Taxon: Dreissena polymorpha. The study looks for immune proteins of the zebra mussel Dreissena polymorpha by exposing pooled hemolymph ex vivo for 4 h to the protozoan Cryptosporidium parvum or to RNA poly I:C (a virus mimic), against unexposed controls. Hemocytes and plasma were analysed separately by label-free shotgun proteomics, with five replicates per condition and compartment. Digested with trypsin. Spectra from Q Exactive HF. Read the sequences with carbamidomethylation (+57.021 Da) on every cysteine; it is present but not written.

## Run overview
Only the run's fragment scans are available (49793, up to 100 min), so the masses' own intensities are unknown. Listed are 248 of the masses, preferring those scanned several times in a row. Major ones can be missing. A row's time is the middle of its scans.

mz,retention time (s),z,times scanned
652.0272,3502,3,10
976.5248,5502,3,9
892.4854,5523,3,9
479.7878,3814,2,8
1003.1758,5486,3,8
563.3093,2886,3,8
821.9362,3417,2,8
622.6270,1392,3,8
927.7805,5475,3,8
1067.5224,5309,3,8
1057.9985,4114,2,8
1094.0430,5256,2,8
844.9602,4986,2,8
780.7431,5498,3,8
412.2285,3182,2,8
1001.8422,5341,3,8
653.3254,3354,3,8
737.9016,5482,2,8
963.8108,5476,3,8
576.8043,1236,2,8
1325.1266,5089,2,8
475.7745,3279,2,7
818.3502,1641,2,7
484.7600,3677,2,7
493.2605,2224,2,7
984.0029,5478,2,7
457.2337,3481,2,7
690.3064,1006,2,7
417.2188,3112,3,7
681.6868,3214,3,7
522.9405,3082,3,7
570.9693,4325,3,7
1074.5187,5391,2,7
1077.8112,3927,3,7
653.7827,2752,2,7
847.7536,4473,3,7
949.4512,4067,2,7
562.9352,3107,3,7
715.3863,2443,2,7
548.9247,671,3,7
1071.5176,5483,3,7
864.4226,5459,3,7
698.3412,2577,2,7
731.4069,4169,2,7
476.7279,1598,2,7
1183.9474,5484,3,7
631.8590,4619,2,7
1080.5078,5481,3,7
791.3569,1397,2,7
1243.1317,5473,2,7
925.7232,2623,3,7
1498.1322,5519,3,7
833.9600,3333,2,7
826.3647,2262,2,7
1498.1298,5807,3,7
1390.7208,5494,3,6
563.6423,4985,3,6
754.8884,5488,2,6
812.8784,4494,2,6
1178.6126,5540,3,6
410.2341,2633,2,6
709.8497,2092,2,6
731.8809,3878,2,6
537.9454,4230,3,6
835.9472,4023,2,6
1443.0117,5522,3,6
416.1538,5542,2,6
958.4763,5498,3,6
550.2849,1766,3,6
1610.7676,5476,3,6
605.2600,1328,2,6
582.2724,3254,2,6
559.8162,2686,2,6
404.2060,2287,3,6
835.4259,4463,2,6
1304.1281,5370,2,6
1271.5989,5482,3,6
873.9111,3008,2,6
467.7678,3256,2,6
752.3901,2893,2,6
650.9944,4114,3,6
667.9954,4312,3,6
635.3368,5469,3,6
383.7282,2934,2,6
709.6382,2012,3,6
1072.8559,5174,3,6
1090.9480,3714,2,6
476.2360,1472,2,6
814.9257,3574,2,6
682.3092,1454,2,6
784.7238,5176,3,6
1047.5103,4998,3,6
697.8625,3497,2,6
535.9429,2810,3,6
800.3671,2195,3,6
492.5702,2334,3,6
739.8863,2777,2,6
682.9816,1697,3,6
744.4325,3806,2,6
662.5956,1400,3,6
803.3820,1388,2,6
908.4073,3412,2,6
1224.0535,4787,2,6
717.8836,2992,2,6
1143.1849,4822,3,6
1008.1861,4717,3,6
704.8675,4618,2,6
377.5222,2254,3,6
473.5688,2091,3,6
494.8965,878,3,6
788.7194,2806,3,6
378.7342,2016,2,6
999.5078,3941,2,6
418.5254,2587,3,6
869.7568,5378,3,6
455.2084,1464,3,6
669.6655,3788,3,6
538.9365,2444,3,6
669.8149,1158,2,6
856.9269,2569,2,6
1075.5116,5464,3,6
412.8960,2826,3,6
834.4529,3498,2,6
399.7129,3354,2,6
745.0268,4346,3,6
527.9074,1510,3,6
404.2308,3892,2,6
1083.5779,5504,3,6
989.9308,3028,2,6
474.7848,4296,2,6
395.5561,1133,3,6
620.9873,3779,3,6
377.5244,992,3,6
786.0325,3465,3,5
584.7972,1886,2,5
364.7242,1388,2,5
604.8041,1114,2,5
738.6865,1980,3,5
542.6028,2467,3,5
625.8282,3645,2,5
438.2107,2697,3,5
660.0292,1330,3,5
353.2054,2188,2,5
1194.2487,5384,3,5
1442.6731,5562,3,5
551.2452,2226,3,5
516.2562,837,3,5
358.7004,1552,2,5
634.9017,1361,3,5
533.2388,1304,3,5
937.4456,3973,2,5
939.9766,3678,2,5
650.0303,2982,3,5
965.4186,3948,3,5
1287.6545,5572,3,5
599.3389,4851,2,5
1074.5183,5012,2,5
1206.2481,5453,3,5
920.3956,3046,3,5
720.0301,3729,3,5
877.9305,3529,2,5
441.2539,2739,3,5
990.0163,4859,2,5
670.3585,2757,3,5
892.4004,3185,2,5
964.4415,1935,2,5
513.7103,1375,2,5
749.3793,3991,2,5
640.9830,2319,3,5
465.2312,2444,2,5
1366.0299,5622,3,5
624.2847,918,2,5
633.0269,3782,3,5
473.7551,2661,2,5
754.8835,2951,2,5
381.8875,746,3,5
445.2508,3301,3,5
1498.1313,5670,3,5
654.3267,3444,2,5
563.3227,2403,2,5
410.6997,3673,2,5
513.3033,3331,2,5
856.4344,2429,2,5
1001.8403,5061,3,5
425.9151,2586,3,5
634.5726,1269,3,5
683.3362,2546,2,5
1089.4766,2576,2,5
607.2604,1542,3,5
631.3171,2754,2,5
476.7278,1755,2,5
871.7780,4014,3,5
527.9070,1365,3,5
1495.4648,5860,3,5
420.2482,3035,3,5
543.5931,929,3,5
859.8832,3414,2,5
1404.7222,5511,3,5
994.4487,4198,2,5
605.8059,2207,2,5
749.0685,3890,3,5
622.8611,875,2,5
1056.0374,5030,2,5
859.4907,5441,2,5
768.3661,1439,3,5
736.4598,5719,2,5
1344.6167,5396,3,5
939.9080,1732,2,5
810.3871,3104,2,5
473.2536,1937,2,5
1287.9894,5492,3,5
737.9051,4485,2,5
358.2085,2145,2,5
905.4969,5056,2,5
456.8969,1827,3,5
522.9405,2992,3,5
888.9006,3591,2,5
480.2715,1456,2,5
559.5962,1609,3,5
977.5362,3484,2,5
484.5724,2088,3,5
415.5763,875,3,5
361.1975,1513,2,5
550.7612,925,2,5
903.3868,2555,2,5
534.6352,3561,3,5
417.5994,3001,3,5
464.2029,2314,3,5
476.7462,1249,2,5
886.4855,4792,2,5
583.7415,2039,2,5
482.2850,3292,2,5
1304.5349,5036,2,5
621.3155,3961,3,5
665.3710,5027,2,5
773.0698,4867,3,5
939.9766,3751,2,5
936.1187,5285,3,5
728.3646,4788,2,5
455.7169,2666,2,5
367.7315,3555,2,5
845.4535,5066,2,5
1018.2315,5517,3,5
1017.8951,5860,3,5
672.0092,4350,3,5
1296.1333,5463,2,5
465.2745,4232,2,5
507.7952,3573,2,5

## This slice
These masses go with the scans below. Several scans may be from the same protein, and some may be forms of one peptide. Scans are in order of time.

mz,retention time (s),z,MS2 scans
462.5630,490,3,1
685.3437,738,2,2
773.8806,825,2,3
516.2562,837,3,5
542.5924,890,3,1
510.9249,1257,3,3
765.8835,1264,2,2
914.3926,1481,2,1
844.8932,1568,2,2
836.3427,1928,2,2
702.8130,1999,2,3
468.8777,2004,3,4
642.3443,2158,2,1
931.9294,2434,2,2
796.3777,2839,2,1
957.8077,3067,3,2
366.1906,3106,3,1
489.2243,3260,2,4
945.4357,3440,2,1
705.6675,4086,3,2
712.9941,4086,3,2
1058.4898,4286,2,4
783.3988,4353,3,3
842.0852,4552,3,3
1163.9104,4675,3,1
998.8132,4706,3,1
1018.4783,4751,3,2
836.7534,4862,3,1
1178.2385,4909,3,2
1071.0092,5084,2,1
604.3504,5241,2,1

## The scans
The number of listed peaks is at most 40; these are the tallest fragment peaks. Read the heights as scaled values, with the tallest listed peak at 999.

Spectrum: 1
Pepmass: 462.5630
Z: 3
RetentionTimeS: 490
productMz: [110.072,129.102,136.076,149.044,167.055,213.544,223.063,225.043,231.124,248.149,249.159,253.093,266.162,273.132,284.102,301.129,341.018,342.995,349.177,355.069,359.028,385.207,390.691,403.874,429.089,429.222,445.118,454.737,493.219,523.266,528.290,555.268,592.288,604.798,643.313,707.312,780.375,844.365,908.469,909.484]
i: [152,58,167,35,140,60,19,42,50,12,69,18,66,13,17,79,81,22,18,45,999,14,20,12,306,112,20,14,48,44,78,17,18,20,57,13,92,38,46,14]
Candidates:
* IYHKHDVGNM[+15.9949]R [confident]
Annotated peaks: Imm-H at 110.072, Imm-Y at 136.076, a2 at 249.159, y4-CH4SO at 429.222, y4 at 493.219, y9-CH4SO²⁺ at 523.266, y5-CH4SO at 528.290, y9²⁺ at 555.268, y5 at 592.288, y6-CH4SO at 643.313, y6 at 707.312, y7-CH4SO at 780.375, y8-CH4SO at 908.469

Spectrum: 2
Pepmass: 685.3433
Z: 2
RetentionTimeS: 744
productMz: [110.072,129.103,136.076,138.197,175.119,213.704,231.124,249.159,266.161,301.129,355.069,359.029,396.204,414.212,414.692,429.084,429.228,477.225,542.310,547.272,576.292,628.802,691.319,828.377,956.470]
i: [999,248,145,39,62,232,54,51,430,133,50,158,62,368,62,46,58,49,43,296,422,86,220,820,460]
Against scan 1, this peptide measures about 16.00 Da lighter. Shifted by that mass, divided by the ion's charge: that scan's y4 to 477.225, y5 to 576.292, y6 to 691.319, y9²⁺ to 547.272.
Candidates:
* IYHKHDVGNMR [confident]
Annotated peaks: Imm-H at 110.072, Imm-Y at 136.076, y1 at 175.119, a2 at 249.159, int HK at 266.161, int YH at 301.129, b3-H2O at 396.204, b3 at 414.212, y7²⁺ at 414.692, int YHK at 429.228, y4 at 477.225, b4 at 542.310, y9²⁺ at 547.272, y5 at 576.292, y10²⁺ at 628.802, y6 at 691.319, y7 at 828.377, y8 at 956.470

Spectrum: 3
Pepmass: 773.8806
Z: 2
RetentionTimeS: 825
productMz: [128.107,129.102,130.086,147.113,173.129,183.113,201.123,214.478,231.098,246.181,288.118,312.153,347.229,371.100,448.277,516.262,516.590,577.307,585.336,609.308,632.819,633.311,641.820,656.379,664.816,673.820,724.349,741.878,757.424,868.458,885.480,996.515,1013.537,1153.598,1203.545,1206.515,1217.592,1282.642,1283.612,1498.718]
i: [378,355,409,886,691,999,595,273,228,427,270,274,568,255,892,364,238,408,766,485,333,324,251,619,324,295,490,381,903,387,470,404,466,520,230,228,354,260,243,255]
Candidates:
* VTEGM[+15.9949]QQTAHTTVK [confident]
Annotated peaks: y1-H2O at 129.102, y1-NH3 at 130.086, y1 at 147.113, a2 at 173.129, b2-H2O at 183.113, b2 at 201.123, int TE at 231.098, y2 at 246.181, int TEG at 288.118, b3-H2O at 312.153, y3 at 347.229, y4 at 448.277, y5 at 585.336, y12-CH4SO²⁺ at 641.820, y6 at 656.379, y12-H2O²⁺ at 664.816, y12²⁺ at 673.820, y13²⁺ at 724.349, precursor-CH4SO²⁺ at 741.878, y7 at 757.424, y8-NH3 at 868.458, y8 at 885.480, y9-NH3 at 996.515, y9 at 1013.537, y11-CH4SO at 1153.598, y11 at 1217.592, y12-CH4SO at 1282.642

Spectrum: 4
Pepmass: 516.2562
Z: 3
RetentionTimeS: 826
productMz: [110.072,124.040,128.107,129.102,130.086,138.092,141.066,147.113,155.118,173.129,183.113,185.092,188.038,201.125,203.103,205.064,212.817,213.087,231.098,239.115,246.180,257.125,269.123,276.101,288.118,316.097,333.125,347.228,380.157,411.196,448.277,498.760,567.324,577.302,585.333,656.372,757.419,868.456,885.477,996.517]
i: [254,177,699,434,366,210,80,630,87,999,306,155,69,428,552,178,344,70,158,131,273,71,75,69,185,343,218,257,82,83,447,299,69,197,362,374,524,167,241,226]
Same neutral mass as scan 3, in a different charge state and at about the same time. Recurring here: that scan's y1, y2, y3, y4, y5, y6, y7 and y8.
Candidates:
* VTEGM[+15.9949]QQTAHTTVK [confident]
Annotated peaks: Imm-H at 110.072, y1-H2O at 129.102, y1-NH3 at 130.086, y1 at 147.113, a2 at 173.129, b2-H2O at 183.113, int TT-H2O at 185.092, b2 at 201.125, int TT at 203.103, int GM[+15.9949] at 205.064, int TE-H2O at 213.087, int TE at 231.098, int HT at 239.115, y2 at 246.180, int QQ at 257.125, int M[+15.9949]Q at 276.101, int TEG at 288.118, int GM[+15.9949]Q at 333.125, y3 at 347.228, int TAHT at 411.196, y4 at 448.277, y9-NH3²⁺ at 498.760, y5-H2O at 567.324, y5 at 585.333, y6 at 656.372, y7 at 757.419, y8-NH3 at 868.456, y8 at 885.477, y9-NH3 at 996.517

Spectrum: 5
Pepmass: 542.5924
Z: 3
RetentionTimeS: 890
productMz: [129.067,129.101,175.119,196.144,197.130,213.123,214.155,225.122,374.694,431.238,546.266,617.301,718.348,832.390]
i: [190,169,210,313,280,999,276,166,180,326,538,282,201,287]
Candidates:
* QIQTGEHNTADANAR [fairly confident]
Annotated peaks: y1 at 175.119, a2 at 214.155, b2-NH3 at 225.122, y4 at 431.238, y5 at 546.266, y6 at 617.301, y7 at 718.348, y8 at 832.390

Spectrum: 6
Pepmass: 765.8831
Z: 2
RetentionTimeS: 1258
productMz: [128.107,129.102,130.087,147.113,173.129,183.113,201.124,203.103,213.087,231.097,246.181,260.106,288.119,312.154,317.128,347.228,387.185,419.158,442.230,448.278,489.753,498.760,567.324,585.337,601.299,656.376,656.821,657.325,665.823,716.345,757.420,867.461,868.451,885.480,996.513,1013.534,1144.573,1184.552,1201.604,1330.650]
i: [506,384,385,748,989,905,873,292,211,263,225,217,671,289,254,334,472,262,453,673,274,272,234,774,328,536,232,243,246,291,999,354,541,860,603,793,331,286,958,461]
Relative to scan 3, the neutral mass is about 15.99 Da lighter. Shared peaks include scan 3's y2, y3, y4, y5, y6, y7, y8 and y9. Shifted by that mass, divided by the ion's charge: that scan's y11 to 1201.604, y12²⁺ to 665.823, y13²⁺ to 716.345.
Candidates:
* VTEGMQQTAHTTVK [confident]
Annotated peaks: y1-H2O at 129.102, y1-NH3 at 130.087, y1 at 147.113, a2 at 173.129, b2-H2O at 183.113, b2 at 201.124, int TT at 203.103, int TE-H2O at 213.087, int TE at 231.097, y2 at 246.181, int MQ at 260.106, int TEG at 288.119, b3-H2O at 312.154, int GMQ at 317.128, y3 at 347.228, b4 at 387.185, int TEGM at 419.158, y4 at 448.278, y9-NH3²⁺ at 498.760, y5-H2O at 567.324, y5 at 585.337, y11²⁺ at 601.299, y6 at 656.376, y12-H2O²⁺ at 656.821, y12-H2O²⁺ iso1 at 657.325, y12²⁺ at 665.823, y13²⁺ at 716.345, y7 at 757.420, y8-H2O at 867.461, y8-NH3 at 868.451, y8 at 885.480, y9-NH3 at 996.513, y9 at 1013.534, y10 at 1144.573, b11 at 1184.552, y11 at 1201.604, y12 at 1330.650

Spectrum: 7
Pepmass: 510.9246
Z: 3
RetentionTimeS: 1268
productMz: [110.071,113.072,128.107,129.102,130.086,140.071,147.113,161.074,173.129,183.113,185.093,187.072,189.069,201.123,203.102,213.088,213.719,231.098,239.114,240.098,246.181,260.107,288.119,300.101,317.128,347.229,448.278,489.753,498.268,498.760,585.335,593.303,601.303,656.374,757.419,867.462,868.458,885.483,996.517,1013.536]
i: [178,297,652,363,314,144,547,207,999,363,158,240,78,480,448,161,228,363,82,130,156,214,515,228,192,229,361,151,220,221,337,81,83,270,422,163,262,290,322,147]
The same neutral mass as scan 6, in a different charge state and at about the same time. The peaks in common include scan 6's y3, y4, y5, y6, y7, y8, y9 and y11²⁺.
Candidates:
* VTEGMQQTAHTTVK [confident]
Annotated peaks: Imm-H at 110.071, y1-H2O at 129.102, y1-NH3 at 130.086, y1 at 147.113, int GM-CO at 161.074, a2 at 173.129, b2-H2O at 183.113, int TT-H2O at 185.093, int EG at 187.072, int GM at 189.069, b2 at 201.123, int TT at 203.102, int TE-H2O at 213.088, int TE at 231.098, int HT at 239.114, y2 at 246.181, int MQ at 260.107, int TEG at 288.119, int GMQ at 317.128, y3 at 347.229, y4 at 448.278, y9-H2O²⁺ at 498.268, y9-NH3²⁺ at 498.760, y5 at 585.335, y11²⁺ at 601.303, y6 at 656.374, y7 at 757.419, y8-H2O at 867.462, y8-NH3 at 868.458, y8 at 885.483, y9-NH3 at 996.517, y9 at 1013.536

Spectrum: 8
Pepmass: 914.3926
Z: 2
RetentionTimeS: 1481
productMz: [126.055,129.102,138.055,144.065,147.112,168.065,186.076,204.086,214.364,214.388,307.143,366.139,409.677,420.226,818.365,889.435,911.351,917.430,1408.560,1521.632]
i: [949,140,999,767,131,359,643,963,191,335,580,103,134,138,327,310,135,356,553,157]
Candidates:
* RTCSNQAVSCEDLCK [fairly confident]
Annotated peaks: y1-H2O at 129.102, y1 at 147.112, y2 at 307.143, b7²⁺ at 409.677, y3 at 420.226, b7 at 818.365, y7 at 911.351, b8 at 917.430, b12 at 1408.560, b13 at 1521.632

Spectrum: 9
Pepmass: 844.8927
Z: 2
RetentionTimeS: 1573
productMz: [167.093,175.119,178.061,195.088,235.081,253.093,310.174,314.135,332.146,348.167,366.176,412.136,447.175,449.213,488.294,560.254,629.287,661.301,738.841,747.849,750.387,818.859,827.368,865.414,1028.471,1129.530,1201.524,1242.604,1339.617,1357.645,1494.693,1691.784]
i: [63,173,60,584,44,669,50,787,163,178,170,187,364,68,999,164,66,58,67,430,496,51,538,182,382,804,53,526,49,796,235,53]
Candidates:
* GHHDITYDFDGKQR [confident]
Annotated peaks: a2 at 167.093, y1 at 175.119, b2 at 195.088, int HD at 253.093, b3-H2O at 314.135, b3 at 332.146, int HDI at 366.176, b4 at 447.175, y4 at 488.294, b5 at 560.254, b6 at 661.301, y12-H2O²⁺ at 738.841, y12²⁺ at 747.849, y6 at 750.387, y7 at 865.414, y8 at 1028.471, y9 at 1129.530, y10 at 1242.604, y11-H2O at 1339.617, y11 at 1357.645, y12 at 1494.693

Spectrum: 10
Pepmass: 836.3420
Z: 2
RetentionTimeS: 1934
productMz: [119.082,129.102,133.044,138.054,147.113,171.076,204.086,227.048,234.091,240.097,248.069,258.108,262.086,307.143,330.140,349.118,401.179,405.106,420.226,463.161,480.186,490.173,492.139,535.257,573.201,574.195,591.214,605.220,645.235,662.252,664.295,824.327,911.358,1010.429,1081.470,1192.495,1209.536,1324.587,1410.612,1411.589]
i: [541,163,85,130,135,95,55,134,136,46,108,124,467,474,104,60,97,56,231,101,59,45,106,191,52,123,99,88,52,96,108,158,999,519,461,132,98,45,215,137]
Against scan 8, this peptide measures about 156.10 Da lighter. Shared peaks include that scan's y1, y2, y3 and y7. Moved by the same mass: scan 8's b7 to 662.252 (b6 here).
Candidates:
* TCSNQAVSCEDLCK [confident]
Annotated peaks: y1-H2O at 129.102, Imm-C(cam) at 133.044, y1 at 147.113, a2 at 234.091, int CS at 248.069, b2 at 262.086, y2 at 307.143, int SNQ at 330.140, b3 at 349.118, int SNQA at 401.179, int CED at 405.106, y3 at 420.226, b4 at 463.161, int CSNQ at 490.173, int SCED at 492.139, y4 at 535.257, b5-H2O at 573.201, b5-NH3 at 574.195, b5 at 591.214, b6-NH3 at 645.235, b6 at 662.252, y5 at 664.295, y6 at 824.327, y7 at 911.358, y8 at 1010.429, y9 at 1081.470, y10-NH3 at 1192.495, y10 at 1209.536, y12 at 1410.612

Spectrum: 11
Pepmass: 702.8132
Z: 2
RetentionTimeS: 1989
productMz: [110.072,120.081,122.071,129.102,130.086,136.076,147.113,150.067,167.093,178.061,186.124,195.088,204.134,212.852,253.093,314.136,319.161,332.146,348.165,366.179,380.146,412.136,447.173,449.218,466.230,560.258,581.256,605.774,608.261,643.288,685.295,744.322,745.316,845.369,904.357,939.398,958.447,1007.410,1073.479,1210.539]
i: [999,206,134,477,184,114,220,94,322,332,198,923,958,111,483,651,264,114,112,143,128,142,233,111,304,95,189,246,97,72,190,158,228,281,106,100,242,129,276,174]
Against scan 9, the neutral mass is about 284.16 Da lighter. Shared peaks include scan 9's b2, b3, b4 and b5. Shifted by that mass: scan 9's y4 to 204.134 (y2 here), y6 to 466.230 (y4 here), y7 to 581.256 (y5 here), y8 to 744.322 (y6 here), y9 to 845.369 (y7 here).
Candidates:
* GHHDITYDFDGK [confident]
Annotated peaks: Imm-H at 110.072, Imm-F at 120.081, y1-H2O at 129.102, y1-NH3 at 130.086, Imm-Y at 136.076, y1 at 147.113, a2 at 167.093, y2-H2O at 186.124, b2 at 195.088, y2 at 204.134, int HD at 253.093, b3-H2O at 314.136, y3 at 319.161, b3 at 332.146, int HDI at 366.179, int TYD at 380.146, b4 at 447.173, y4 at 466.230, b5 at 560.258, y5 at 581.256, y10²⁺ at 605.774, y6 at 744.322, y7 at 845.369, b8 at 939.398, y8 at 958.447, y9 at 1073.479, y10 at 1210.539

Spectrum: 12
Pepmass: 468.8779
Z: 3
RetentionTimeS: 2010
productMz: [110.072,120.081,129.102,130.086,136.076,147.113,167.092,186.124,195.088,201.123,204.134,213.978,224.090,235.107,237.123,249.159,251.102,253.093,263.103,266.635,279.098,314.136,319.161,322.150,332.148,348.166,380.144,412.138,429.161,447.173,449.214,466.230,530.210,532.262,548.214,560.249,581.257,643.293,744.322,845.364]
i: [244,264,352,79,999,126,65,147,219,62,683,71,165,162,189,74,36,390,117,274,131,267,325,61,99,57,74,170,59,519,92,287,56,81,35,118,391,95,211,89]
The same neutral mass as scan 11, at another charge and at about the same time. Recurring here: scan 11's b4, y1, y2, y3, y4, y5, y6 and y7.
Candidates:
* GHHDITYDFDGK [confident]
Annotated peaks: Imm-H at 110.072, Imm-F at 120.081, y1-H2O at 129.102, y1-NH3 at 130.086, Imm-Y at 136.076, y1 at 147.113, a2 at 167.092, y2-H2O at 186.124, b2 at 195.088, y2 at 204.134, b4²⁺ at 224.090, int DF-CO at 235.107, int YD-CO at 251.102, int HD at 253.093, int DF at 263.103, int YD at 279.098, b3-H2O at 314.136, y3 at 319.161, b6-H2O²⁺ at 322.150, b3 at 332.148, int TYD at 380.144, b4-H2O at 429.161, b4 at 447.173, y4 at 466.230, y5 at 581.257, b6-H2O at 643.293, y6 at 744.322, y7 at 845.364

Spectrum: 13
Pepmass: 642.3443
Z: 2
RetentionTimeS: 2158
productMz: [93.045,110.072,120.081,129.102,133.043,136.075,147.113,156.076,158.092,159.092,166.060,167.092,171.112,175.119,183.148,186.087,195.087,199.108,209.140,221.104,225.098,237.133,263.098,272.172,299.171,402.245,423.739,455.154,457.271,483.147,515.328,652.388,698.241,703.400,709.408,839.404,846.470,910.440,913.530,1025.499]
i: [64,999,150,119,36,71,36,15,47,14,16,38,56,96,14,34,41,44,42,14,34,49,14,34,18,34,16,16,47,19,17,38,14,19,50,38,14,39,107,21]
Candidates: no reliable match

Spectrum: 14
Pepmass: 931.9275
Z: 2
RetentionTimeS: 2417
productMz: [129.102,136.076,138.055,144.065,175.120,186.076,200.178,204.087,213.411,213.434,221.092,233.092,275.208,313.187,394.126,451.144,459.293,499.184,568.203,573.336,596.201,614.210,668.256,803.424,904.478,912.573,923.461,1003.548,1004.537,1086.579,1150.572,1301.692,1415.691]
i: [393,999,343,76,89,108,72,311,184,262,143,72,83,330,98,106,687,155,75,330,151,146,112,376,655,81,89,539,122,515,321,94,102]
Candidates:
* YGYDDVM[+15.9949]VTTENPSKK [confident]
Annotated peaks: y1-H2O at 129.102, Imm-Y at 136.076, b2 at 221.092, y2 at 275.208, int PSK at 313.187, int YDD at 394.126, int GYDD at 451.144, y4 at 459.293, b4 at 499.184, y5 at 573.336, b5-H2O at 596.201, b5 at 614.210, y7 at 803.424, y8 at 904.478, y9 at 1003.548, y10-CH4SO at 1086.579, y10 at 1150.572

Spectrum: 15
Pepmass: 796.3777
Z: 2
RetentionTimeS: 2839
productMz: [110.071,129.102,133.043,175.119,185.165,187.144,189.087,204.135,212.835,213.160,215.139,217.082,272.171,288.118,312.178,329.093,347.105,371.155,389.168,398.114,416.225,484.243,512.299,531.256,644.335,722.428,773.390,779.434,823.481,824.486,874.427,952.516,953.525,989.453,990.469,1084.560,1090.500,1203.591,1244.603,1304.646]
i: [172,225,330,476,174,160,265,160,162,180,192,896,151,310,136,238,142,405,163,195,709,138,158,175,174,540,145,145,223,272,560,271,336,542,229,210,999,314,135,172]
Candidates:
* SEATLTDTELDGSPR [confident]
Annotated peaks: y1 at 175.119, int TL-CO at 187.144, a2 at 189.087, int TL at 215.139, b2 at 217.082, y2 at 272.171, b3 at 288.118, b4-H2O at 371.155, b4 at 389.168, y4 at 416.225, b5-H2O at 484.243, y5 at 531.256, y6 at 644.335, y8 at 874.427, y9 at 989.453, y10 at 1090.500, y11 at 1203.591

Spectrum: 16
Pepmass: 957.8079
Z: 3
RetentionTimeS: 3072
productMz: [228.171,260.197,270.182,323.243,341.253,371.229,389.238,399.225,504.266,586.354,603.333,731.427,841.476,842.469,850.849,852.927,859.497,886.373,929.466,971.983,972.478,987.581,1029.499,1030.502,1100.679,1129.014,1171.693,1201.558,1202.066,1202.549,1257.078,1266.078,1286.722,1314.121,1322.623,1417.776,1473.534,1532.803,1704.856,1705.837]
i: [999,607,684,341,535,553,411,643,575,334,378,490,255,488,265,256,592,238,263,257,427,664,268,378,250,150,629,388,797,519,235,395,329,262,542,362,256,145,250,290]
Candidates: none found

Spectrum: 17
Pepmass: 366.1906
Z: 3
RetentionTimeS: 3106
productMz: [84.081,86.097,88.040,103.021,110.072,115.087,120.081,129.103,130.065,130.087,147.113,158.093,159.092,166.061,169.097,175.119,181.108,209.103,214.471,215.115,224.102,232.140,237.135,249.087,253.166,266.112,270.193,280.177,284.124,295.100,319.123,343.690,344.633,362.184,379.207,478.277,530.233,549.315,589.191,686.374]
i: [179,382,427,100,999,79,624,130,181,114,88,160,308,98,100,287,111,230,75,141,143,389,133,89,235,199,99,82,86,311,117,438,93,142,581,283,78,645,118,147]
Candidates:
* DN[-17.0265]VVHAVFGR [leaning]
Annotated peaks: a1 at 88.040, Imm-H at 110.072, Imm-F at 120.081, y1-NH3 at 158.093, y1 at 175.119, int HA-CO at 181.108, int HA at 209.103, y2-NH3 at 215.115, y2 at 232.140, int VH at 237.135, b5-NH3²⁺ at 266.112, a3 at 284.124, y6²⁺ at 343.690, y3-NH3 at 362.184, y3 at 379.207, y4 at 478.277, b5-H2O at 530.233, y5 at 549.315, y6 at 686.374

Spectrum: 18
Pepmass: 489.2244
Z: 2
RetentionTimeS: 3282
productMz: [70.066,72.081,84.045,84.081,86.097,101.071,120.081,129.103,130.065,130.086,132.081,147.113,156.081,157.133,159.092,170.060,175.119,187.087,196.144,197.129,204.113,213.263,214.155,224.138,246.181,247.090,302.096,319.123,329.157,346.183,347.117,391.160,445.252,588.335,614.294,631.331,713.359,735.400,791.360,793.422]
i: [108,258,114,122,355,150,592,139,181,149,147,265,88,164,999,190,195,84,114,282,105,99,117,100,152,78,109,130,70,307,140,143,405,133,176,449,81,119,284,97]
Candidates: unidentified

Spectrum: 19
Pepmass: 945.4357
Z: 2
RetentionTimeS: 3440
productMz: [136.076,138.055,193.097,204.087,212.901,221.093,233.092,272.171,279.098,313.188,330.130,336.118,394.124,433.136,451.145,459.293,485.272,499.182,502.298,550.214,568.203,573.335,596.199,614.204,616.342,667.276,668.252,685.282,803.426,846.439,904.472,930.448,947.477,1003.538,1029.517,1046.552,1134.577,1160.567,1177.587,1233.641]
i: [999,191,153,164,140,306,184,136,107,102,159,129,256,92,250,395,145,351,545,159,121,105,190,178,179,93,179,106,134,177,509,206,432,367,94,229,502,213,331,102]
Compared with scan 14, this peptide measures about 27.02 Da heavier. Shared peaks include scan 14's b2, b4 and b5. Moved by the same mass: that scan's y10 to 1177.587.
Candidates:
* YGYDDVMVTTENPSK[+43.0058]K [leaning]
* YGYDDVMVTTENPSKK[+43.0058] [doubtful]
Annotated peaks (top candidate): Imm-Y at 136.076, a2 at 193.097, b2 at 221.093, int YD at 279.098, int DDV at 330.130, int GYD at 336.118, int YDD at 394.124, int GYDD at 451.145, y4-NH3 at 485.272, b4 at 499.182, y4 at 502.298, b5-H2O at 596.199, b5 at 614.204, y5 at 616.342, y7 at 846.439, y8-NH3 at 930.448, y8 at 947.477, y9-NH3 at 1029.517, y9 at 1046.552, y10-NH3 at 1160.567, y10 at 1177.587

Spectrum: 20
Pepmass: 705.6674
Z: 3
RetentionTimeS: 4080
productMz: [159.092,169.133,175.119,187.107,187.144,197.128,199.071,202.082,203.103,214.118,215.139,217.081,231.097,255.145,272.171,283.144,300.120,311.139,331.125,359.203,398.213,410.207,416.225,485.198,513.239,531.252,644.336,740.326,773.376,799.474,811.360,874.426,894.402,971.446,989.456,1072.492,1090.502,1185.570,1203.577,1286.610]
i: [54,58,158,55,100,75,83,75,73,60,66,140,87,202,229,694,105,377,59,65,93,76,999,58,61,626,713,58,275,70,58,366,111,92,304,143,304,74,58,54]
Against scan 15, this peptide measures about 523.24 Da heavier. Shared peaks include scan 15's y2, y4, y5, y6, y8, y9, y10 and y11. Shifted by that mass: scan 15's b2 to 740.326 (b6 here), b3 to 811.360 (b7 here).
Candidates:
* FYVNSEATLTDTELDGSPR [confident]
Annotated peaks: y1 at 175.119, int TL-CO at 187.144, int TL-H2O at 197.128, int SE-H2O at 199.071, int NS at 202.082, int TE-CO at 203.103, int VN at 214.118, int TL at 215.139, int SE at 217.081, int TE at 231.097, y2-NH3 at 255.145, y2 at 272.171, a2 at 283.144, b2 at 311.139, int NSE at 331.125, y3 at 359.203, y4-H2O at 398.213, b3 at 410.207, y4 at 416.225, y5-H2O at 513.239, y5 at 531.252, y6 at 644.336, b6 at 740.326, y7 at 773.376, b7 at 811.360, y8 at 874.426, b8-H2O at 894.402, y9-H2O at 971.446, y9 at 989.456, y10-H2O at 1072.492, y10 at 1090.502, y11-H2O at 1185.570, y11 at 1203.577, y12-H2O at 1286.610

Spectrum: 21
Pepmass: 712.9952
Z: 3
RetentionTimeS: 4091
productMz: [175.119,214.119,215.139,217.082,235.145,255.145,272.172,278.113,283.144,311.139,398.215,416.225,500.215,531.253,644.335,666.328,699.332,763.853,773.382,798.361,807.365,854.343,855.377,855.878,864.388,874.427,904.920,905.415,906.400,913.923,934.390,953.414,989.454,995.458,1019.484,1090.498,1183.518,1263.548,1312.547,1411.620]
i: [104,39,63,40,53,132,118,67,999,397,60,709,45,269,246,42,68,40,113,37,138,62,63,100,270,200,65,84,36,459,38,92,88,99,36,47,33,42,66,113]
Candidates: no confident match

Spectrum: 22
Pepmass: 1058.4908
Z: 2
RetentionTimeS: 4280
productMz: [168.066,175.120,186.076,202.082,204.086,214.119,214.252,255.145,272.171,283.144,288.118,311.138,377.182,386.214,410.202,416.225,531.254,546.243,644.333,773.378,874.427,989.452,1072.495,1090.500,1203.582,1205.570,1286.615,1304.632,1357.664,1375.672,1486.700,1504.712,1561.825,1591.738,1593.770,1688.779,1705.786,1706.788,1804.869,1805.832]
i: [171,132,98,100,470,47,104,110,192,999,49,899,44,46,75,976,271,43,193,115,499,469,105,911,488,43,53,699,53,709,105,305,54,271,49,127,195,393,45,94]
Compared with scan 20, the neutral mass is about 0.99 Da heavier. Recurring here: scan 20's y4, y5, y6, y7, y8, y9, y10 and y11.
Candidates:
* FYVN[+0.9840]SEATLTDTELDGSPR [leaning]
* FYVNSEATLTDTELDGSPR picked at isotope +1 [doubtful]
Annotated peaks (top candidate): y1 at 175.120, y2-NH3 at 255.145, y2 at 272.171, a2 at 283.144, int SEA at 288.118, b2 at 311.138, b3 at 410.202, y4 at 416.225, y5 at 531.254, y6 at 644.333, y7 at 773.378, y8 at 874.427, y9 at 989.452, y10-H2O at 1072.495, y10 at 1090.500, y11 at 1203.582, y12-H2O at 1286.615, y12 at 1304.632, y13-H2O at 1357.664, y13 at 1375.672, y14-H2O at 1486.700, y14 at 1504.712, y15 at 1591.738, y16-H2O at 1688.779, y16 at 1706.788, y17 at 1805.832

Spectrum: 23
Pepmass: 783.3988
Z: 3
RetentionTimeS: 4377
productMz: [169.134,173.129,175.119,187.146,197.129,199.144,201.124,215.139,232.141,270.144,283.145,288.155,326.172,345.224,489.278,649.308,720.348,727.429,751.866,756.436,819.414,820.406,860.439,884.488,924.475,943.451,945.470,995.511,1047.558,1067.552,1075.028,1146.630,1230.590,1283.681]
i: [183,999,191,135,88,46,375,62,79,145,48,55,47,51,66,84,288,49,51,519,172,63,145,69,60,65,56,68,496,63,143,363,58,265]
Candidates:
* SLSATCFNALHVYQPTNVLGR [confident]
Annotated peaks: a2 at 173.129, y1 at 175.119, b2 at 201.124, y2 at 232.141, b3-H2O at 270.144, b3 at 288.155, y3 at 345.224, y7 at 756.436, y8 at 884.488, y17²⁺ at 995.511, y9 at 1047.558, y10 at 1146.630, y11 at 1283.681

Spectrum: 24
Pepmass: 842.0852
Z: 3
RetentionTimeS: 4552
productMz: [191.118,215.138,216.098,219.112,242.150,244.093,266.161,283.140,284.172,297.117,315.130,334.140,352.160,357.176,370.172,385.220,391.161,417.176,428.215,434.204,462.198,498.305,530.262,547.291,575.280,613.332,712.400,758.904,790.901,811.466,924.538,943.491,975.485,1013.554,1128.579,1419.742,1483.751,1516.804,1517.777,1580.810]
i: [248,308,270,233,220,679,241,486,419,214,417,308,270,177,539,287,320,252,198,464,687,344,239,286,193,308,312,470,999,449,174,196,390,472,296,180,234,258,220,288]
Candidates:
* FADGAIPGQSPPEAM[+15.9949]DIVVDLTHK [confident]
Annotated peaks: a2 at 191.118, int LT at 215.138, int QS at 216.098, b2 at 219.112, int GAI at 242.150, int ADG at 244.093, y2-H2O at 266.161, int PGQ at 283.140, y2 at 284.172, int ADGA at 315.130, b3 at 334.140, int DGAI at 357.176, int PGQS at 370.172, y3 at 385.220, b4 at 391.161, a5 at 434.204, b5 at 462.198, y4 at 498.305, a6 at 547.291, b6 at 575.280, y5 at 613.332, y6 at 712.400, y14-CH4SO²⁺ at 758.904, y14²⁺ at 790.901, y7 at 811.466, y8 at 924.538, y18-CH4SO²⁺ at 943.491, y18²⁺ at 975.485, y13-CH4SO at 1419.742, y13 at 1483.751, y14-CH4SO at 1516.804, y14 at 1580.810

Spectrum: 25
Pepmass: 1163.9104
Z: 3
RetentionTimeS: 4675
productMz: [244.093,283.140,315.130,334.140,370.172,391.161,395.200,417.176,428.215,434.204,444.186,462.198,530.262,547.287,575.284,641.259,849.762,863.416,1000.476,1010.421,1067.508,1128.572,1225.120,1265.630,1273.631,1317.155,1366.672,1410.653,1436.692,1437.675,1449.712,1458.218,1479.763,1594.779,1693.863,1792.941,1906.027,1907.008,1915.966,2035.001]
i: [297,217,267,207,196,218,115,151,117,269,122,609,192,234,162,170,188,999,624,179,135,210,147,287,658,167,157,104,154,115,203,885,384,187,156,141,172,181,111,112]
Compared with scan 24, this peptide measures about 965.48 Da heavier. Shared peaks include scan 24's b3, b4, b5 and b6. Shifted by that mass, divided by the ion's charge: scan 24's y14²⁺ to 1273.631 (y22²⁺ here), y18²⁺ to 1458.218 (y26²⁺ here).
Candidates:
* FADGAIPGQSPPEAMDIVVDLTHKHPWNAGYR [confident]
Annotated peaks: int ADG at 244.093, int PGQ at 283.140, int ADGA at 315.130, b3 at 334.140, int PGQS at 370.172, b4 at 391.161, y3 at 395.200, a5 at 434.204, b5-H2O at 444.186, b5 at 462.198, a6 at 547.287, b6 at 575.284, int PPEAMD at 641.259, y7 at 863.416, y8 at 1000.476, y9 at 1128.572, y10 at 1265.630, y22²⁺ at 1273.631, y23²⁺ at 1317.155, y11 at 1366.672, y26-NH3²⁺ at 1449.712, y26²⁺ at 1458.218, y12 at 1479.763, y13 at 1594.779, y14 at 1693.863, y15 at 1792.941

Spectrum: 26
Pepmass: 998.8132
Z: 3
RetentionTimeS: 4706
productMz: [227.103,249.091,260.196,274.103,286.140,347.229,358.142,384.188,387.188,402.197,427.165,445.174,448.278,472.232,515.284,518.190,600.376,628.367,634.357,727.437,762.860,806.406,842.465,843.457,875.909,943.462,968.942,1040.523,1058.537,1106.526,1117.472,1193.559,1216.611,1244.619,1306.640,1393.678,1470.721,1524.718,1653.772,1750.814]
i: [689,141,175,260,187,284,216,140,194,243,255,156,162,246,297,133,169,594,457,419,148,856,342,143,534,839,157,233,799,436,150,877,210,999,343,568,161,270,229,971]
Candidates:
* KTGDLIVDSEWPEMSLSYHGDWTSLK [confident]
Annotated peaks: int PE at 227.103, y2 at 260.196, int TGD at 274.103, int GDL at 286.140, y3 at 347.229, int PEM at 358.142, b4-H2O at 384.188, int TGDL at 387.188, b4 at 402.197, int PEMS at 445.174, y4 at 448.278, y8²⁺ at 472.232, b5 at 515.284, int DSEW at 518.190, a6 at 600.376, b6 at 628.367, y5 at 634.357, b7 at 727.437, y13²⁺ at 762.860, y7 at 806.406, b8 at 842.465, y15²⁺ at 875.909, y8 at 943.462, y16²⁺ at 968.942, b10-H2O at 1040.523, b10 at 1058.537, y9 at 1106.526, y10 at 1193.559, b11 at 1244.619, y11 at 1306.640, y12 at 1393.678, b13 at 1470.721, y13 at 1524.718, y14 at 1653.772, y15 at 1750.814

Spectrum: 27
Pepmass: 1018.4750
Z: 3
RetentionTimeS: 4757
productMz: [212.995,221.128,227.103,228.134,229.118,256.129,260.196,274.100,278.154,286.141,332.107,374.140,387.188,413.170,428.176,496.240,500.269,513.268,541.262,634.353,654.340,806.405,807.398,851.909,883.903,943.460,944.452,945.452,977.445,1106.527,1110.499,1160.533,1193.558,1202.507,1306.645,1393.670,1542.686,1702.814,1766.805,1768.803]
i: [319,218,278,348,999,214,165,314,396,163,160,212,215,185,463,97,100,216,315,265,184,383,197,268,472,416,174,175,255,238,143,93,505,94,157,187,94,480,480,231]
Candidates:
* [+43.0058]-KTGDLIVDSEWPEM[+15.9949]SLSYHGDWTSLK [doubtful]
* K[+43.0058]TGDLIVDSEWPEM[+15.9949]SLSYHGDWTSLK [doubtful]
Annotated peaks (top candidate): int PE at 227.103, int DL at 229.118, b2-NH3 at 256.129, y2 at 260.196, int GDL at 286.141, int DSE at 332.107, int PEM[+15.9949] at 374.140, int TGDL at 387.188, b4-NH3 at 428.176, b5-NH3 at 541.262, y5 at 634.353, b6-NH3 at 654.340, y7 at 806.405, y15-CH4SO²⁺ at 851.909, y15²⁺ at 883.903, y8 at 943.460, y9 at 1106.527, y10 at 1193.558, y11 at 1306.645, y12 at 1393.670, y15-CH4SO at 1702.814, y15 at 1766.805

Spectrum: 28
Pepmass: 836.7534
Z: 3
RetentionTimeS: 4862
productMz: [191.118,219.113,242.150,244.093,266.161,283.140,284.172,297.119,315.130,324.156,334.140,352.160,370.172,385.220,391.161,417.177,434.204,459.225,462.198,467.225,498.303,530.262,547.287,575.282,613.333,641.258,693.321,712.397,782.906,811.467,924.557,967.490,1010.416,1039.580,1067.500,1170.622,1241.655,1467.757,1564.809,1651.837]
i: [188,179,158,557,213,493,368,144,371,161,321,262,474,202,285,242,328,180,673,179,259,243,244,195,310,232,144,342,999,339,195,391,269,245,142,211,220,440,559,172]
Against scan 24, the neutral mass is about 16.00 Da lighter. Shared peaks include scan 24's b6, y2, y3, y4, y5, y6, y7 and y8. Shifted by that mass, divided by the ion's charge: that scan's y13 to 1467.757, y14 to 1564.809, y14²⁺ to 782.906, y18²⁺ to 967.490.
Candidates:
* FADGAIPGQSPPEAMDIVVDLTHK [confident]
Annotated peaks: a2 at 191.118, b2 at 219.113, int GAI at 242.150, int ADG at 244.093, y2-H2O at 266.161, int PGQ at 283.140, y2 at 284.172, int ADGA at 315.130, int PPE at 324.156, b3 at 334.140, int PGQS at 370.172, y3 at 385.220, b4 at 391.161, a5 at 434.204, int MDIV at 459.225, b5 at 462.198, int DLTH at 467.225, y4 at 498.303, a6 at 547.287, b6 at 575.282, y5 at 613.333, int PPEAMD at 641.258, y6 at 712.397, y14²⁺ at 782.906, y7 at 811.467, y8 at 924.557, y18²⁺ at 967.490, y9 at 1039.580, y10 at 1170.622, y11 at 1241.655, y13 at 1467.757, y14 at 1564.809, y15 at 1651.837

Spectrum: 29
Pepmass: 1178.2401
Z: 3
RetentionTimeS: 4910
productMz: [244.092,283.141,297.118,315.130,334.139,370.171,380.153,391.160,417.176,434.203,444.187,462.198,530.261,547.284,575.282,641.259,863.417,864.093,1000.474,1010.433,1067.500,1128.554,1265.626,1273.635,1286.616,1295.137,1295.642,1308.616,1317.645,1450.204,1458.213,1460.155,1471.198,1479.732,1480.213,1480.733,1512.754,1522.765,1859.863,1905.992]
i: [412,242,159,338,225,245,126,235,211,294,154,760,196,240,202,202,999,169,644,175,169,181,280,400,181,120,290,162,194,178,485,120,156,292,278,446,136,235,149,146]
Candidates: no reliable match

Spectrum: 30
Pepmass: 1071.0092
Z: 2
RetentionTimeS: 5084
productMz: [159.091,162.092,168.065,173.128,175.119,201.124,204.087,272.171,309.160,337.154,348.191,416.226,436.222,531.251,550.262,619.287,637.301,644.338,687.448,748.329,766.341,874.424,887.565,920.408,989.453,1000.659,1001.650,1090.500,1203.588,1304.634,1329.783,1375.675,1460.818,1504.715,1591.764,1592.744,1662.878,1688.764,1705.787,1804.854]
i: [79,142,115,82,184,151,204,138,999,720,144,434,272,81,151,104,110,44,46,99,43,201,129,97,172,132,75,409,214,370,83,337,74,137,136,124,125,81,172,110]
Relative to scan 20, the neutral mass is about 26.02 Da heavier. The peaks in common include scan 20's y2, y4, y5, y6, y8, y9, y10 and y11. Shifted by that mass: scan 20's b2 to 337.154, b3 to 436.222, b6 to 766.341.
Candidates:
* [+26.0157]-FYVNSEATLTDTELDGSPR [fairly confident]
Annotated peaks: y1 at 175.119, y2 at 272.171, a2 at 309.160, b2 at 337.154, y4 at 416.226, b3 at 436.222, y5 at 531.251, b4 at 550.262, b5-H2O at 619.287, b5 at 637.301, y6 at 644.338, b6-H2O at 748.329, b6 at 766.341, y8 at 874.424, b8-H2O at 920.408, y9 at 989.453, y10 at 1090.500, y11 at 1203.588, y12 at 1304.634, y13 at 1375.675, y14 at 1504.715, y15 at 1591.764, b14-H2O at 1592.744, y16-NH3 at 1688.764, y16 at 1705.787, y17 at 1804.854

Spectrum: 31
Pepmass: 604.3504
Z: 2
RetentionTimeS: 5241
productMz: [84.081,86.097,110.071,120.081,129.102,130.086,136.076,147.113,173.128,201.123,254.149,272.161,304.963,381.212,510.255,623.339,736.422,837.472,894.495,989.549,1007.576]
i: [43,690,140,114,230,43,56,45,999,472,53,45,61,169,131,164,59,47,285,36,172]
Candidates:
* SLLGTIIESFK [confident]
Annotated peaks: Imm-K-NH3 at 84.081, Imm-L/I at 86.097, Imm-F at 120.081, y1-H2O at 129.102, y1-NH3 at 130.086, y1 at 147.113, a2 at 173.128, b2 at 201.123, int LGT-H2O at 254.149, int LGT at 272.161, y3 at 381.212, y4 at 510.255, y5 at 623.339, y6 at 736.422, y7 at 837.472, y8 at 894.495, y9 at 1007.576

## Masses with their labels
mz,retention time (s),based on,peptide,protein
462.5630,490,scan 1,IYHKHDVGNM[+15.9949]R,Vitellogenin domain-containing protein (A0A9D4BFA6)
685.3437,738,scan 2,IYHKHDVGNMR,Vitellogenin domain-containing protein (A0A9D4BFA6)
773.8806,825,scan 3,VTEGM[+15.9949]QQTAHTTVK,Vitellogenin domain-containing protein (A0A9D4BFA6)
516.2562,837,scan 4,VTEGM[+15.9949]QQTAHTTVK,Vitellogenin domain-containing protein (A0A9D4BFA6)
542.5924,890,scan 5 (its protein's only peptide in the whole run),QIQTGEHNTADANAR,Uncharacterized protein (A0A9D4DLL6) (rests on one peptide)
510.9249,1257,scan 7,VTEGMQQTAHTTVK,Vitellogenin domain-containing protein (A0A9D4BFA6)
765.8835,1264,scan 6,VTEGMQQTAHTTVK,Vitellogenin domain-containing protein (A0A9D4BFA6)
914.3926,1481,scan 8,RTCSNQAVSCEDLCK,Uncharacterized protein (A0A9D4QJ72)
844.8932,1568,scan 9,GHHDITYDFDGKQR,Vitellogenin domain-containing protein (A0A9D4BFA6)
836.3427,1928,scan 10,TCSNQAVSCEDLCK,Uncharacterized protein (A0A9D4QJ72)
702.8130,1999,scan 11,GHHDITYDFDGK,Vitellogenin domain-containing protein (A0A9D4BFA6)
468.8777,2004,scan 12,GHHDITYDFDGK,Vitellogenin domain-containing protein (A0A9D4BFA6)
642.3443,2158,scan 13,unknown,-
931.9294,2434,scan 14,YGYDDVM[+15.9949]VTTENPSKK,Vitellogenin domain-containing protein (A0A9D4BFA6)
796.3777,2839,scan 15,SEATLTDTELDGSPR,Vitellogenin domain-containing protein (A0A9D4BFA6)
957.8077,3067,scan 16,unknown,-
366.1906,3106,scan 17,DN[-17.0265]VVHAVFGR (uncertain),"Vitellogenin domain-containing protein (A0A9D4BFA6), if the peptide is right"
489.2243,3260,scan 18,unknown,-
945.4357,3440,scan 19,YGYDDVMVTTENPSK[+43.0058]K (site uncertain),Vitellogenin domain-containing protein (A0A9D4BFA6)
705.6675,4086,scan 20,FYVNSEATLTDTELDGSPR,Vitellogenin domain-containing protein (A0A9D4BFA6)
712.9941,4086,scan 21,unknown,-
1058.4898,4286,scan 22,FYVN[+0.9840]SEATLTDTELDGSPR (uncertain),Vitellogenin domain-containing protein (A0A9D4BFA6)
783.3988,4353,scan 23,SLSATCFNALHVYQPTNVLGR,Uncharacterized protein (A0A9D4QJ72)
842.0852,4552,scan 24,FADGAIPGQSPPEAM[+15.9949]DIVVDLTHK,Vitellogenin domain-containing protein (A0A9D4BFA6)
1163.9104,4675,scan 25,FADGAIPGQSPPEAMDIVVDLTHKHPWNAGYR,Vitellogenin domain-containing protein (A0A9D4BFA6)
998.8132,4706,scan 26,KTGDLIVDSEWPEMSLSYHGDWTSLK,Vitellogenin domain-containing protein (A0A9D4BFA6)
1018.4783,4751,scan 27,[+43.0058]-KTGDLIVDSEWPEM[+15.9949]SLSYHGDWTSLK (only a guess),"Vitellogenin domain-containing protein (A0A9D4BFA6), if the peptide is right"
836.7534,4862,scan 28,FADGAIPGQSPPEAMDIVVDLTHK,Vitellogenin domain-containing protein (A0A9D4BFA6)
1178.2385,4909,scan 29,unknown,-
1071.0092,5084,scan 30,[+26.0157]-FYVNSEATLTDTELDGSPR,Vitellogenin domain-containing protein (A0A9D4BFA6)
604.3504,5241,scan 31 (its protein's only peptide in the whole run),SLLGTIIESFK,Uncharacterized protein (A0A9D4MRL7) (rests on one peptide)

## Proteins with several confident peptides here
- Scans 1, 2, 3, 4, 6, 7, 9, 11, 12, 14, 15, 19, 20, 22, 24, 25, 26, 28 and 30: 10 peptides of Vitellogenin domain-containing protein (DPMN_192633, A0A9D4BFA6). These scans cover residues 963-978, 1127-1152, 1179-1189, 1264-1277, 1299-1312, 1457-1488 and 1505-1523 of its 1555 residues. Scans 17 and 27 may belong here too.
- Scans 8, 10 and 23: 3 peptides of Uncharacterized protein (DPMN_105942, A0A9D4QJ72). These scans cover residues 259-294 of its 328 residues.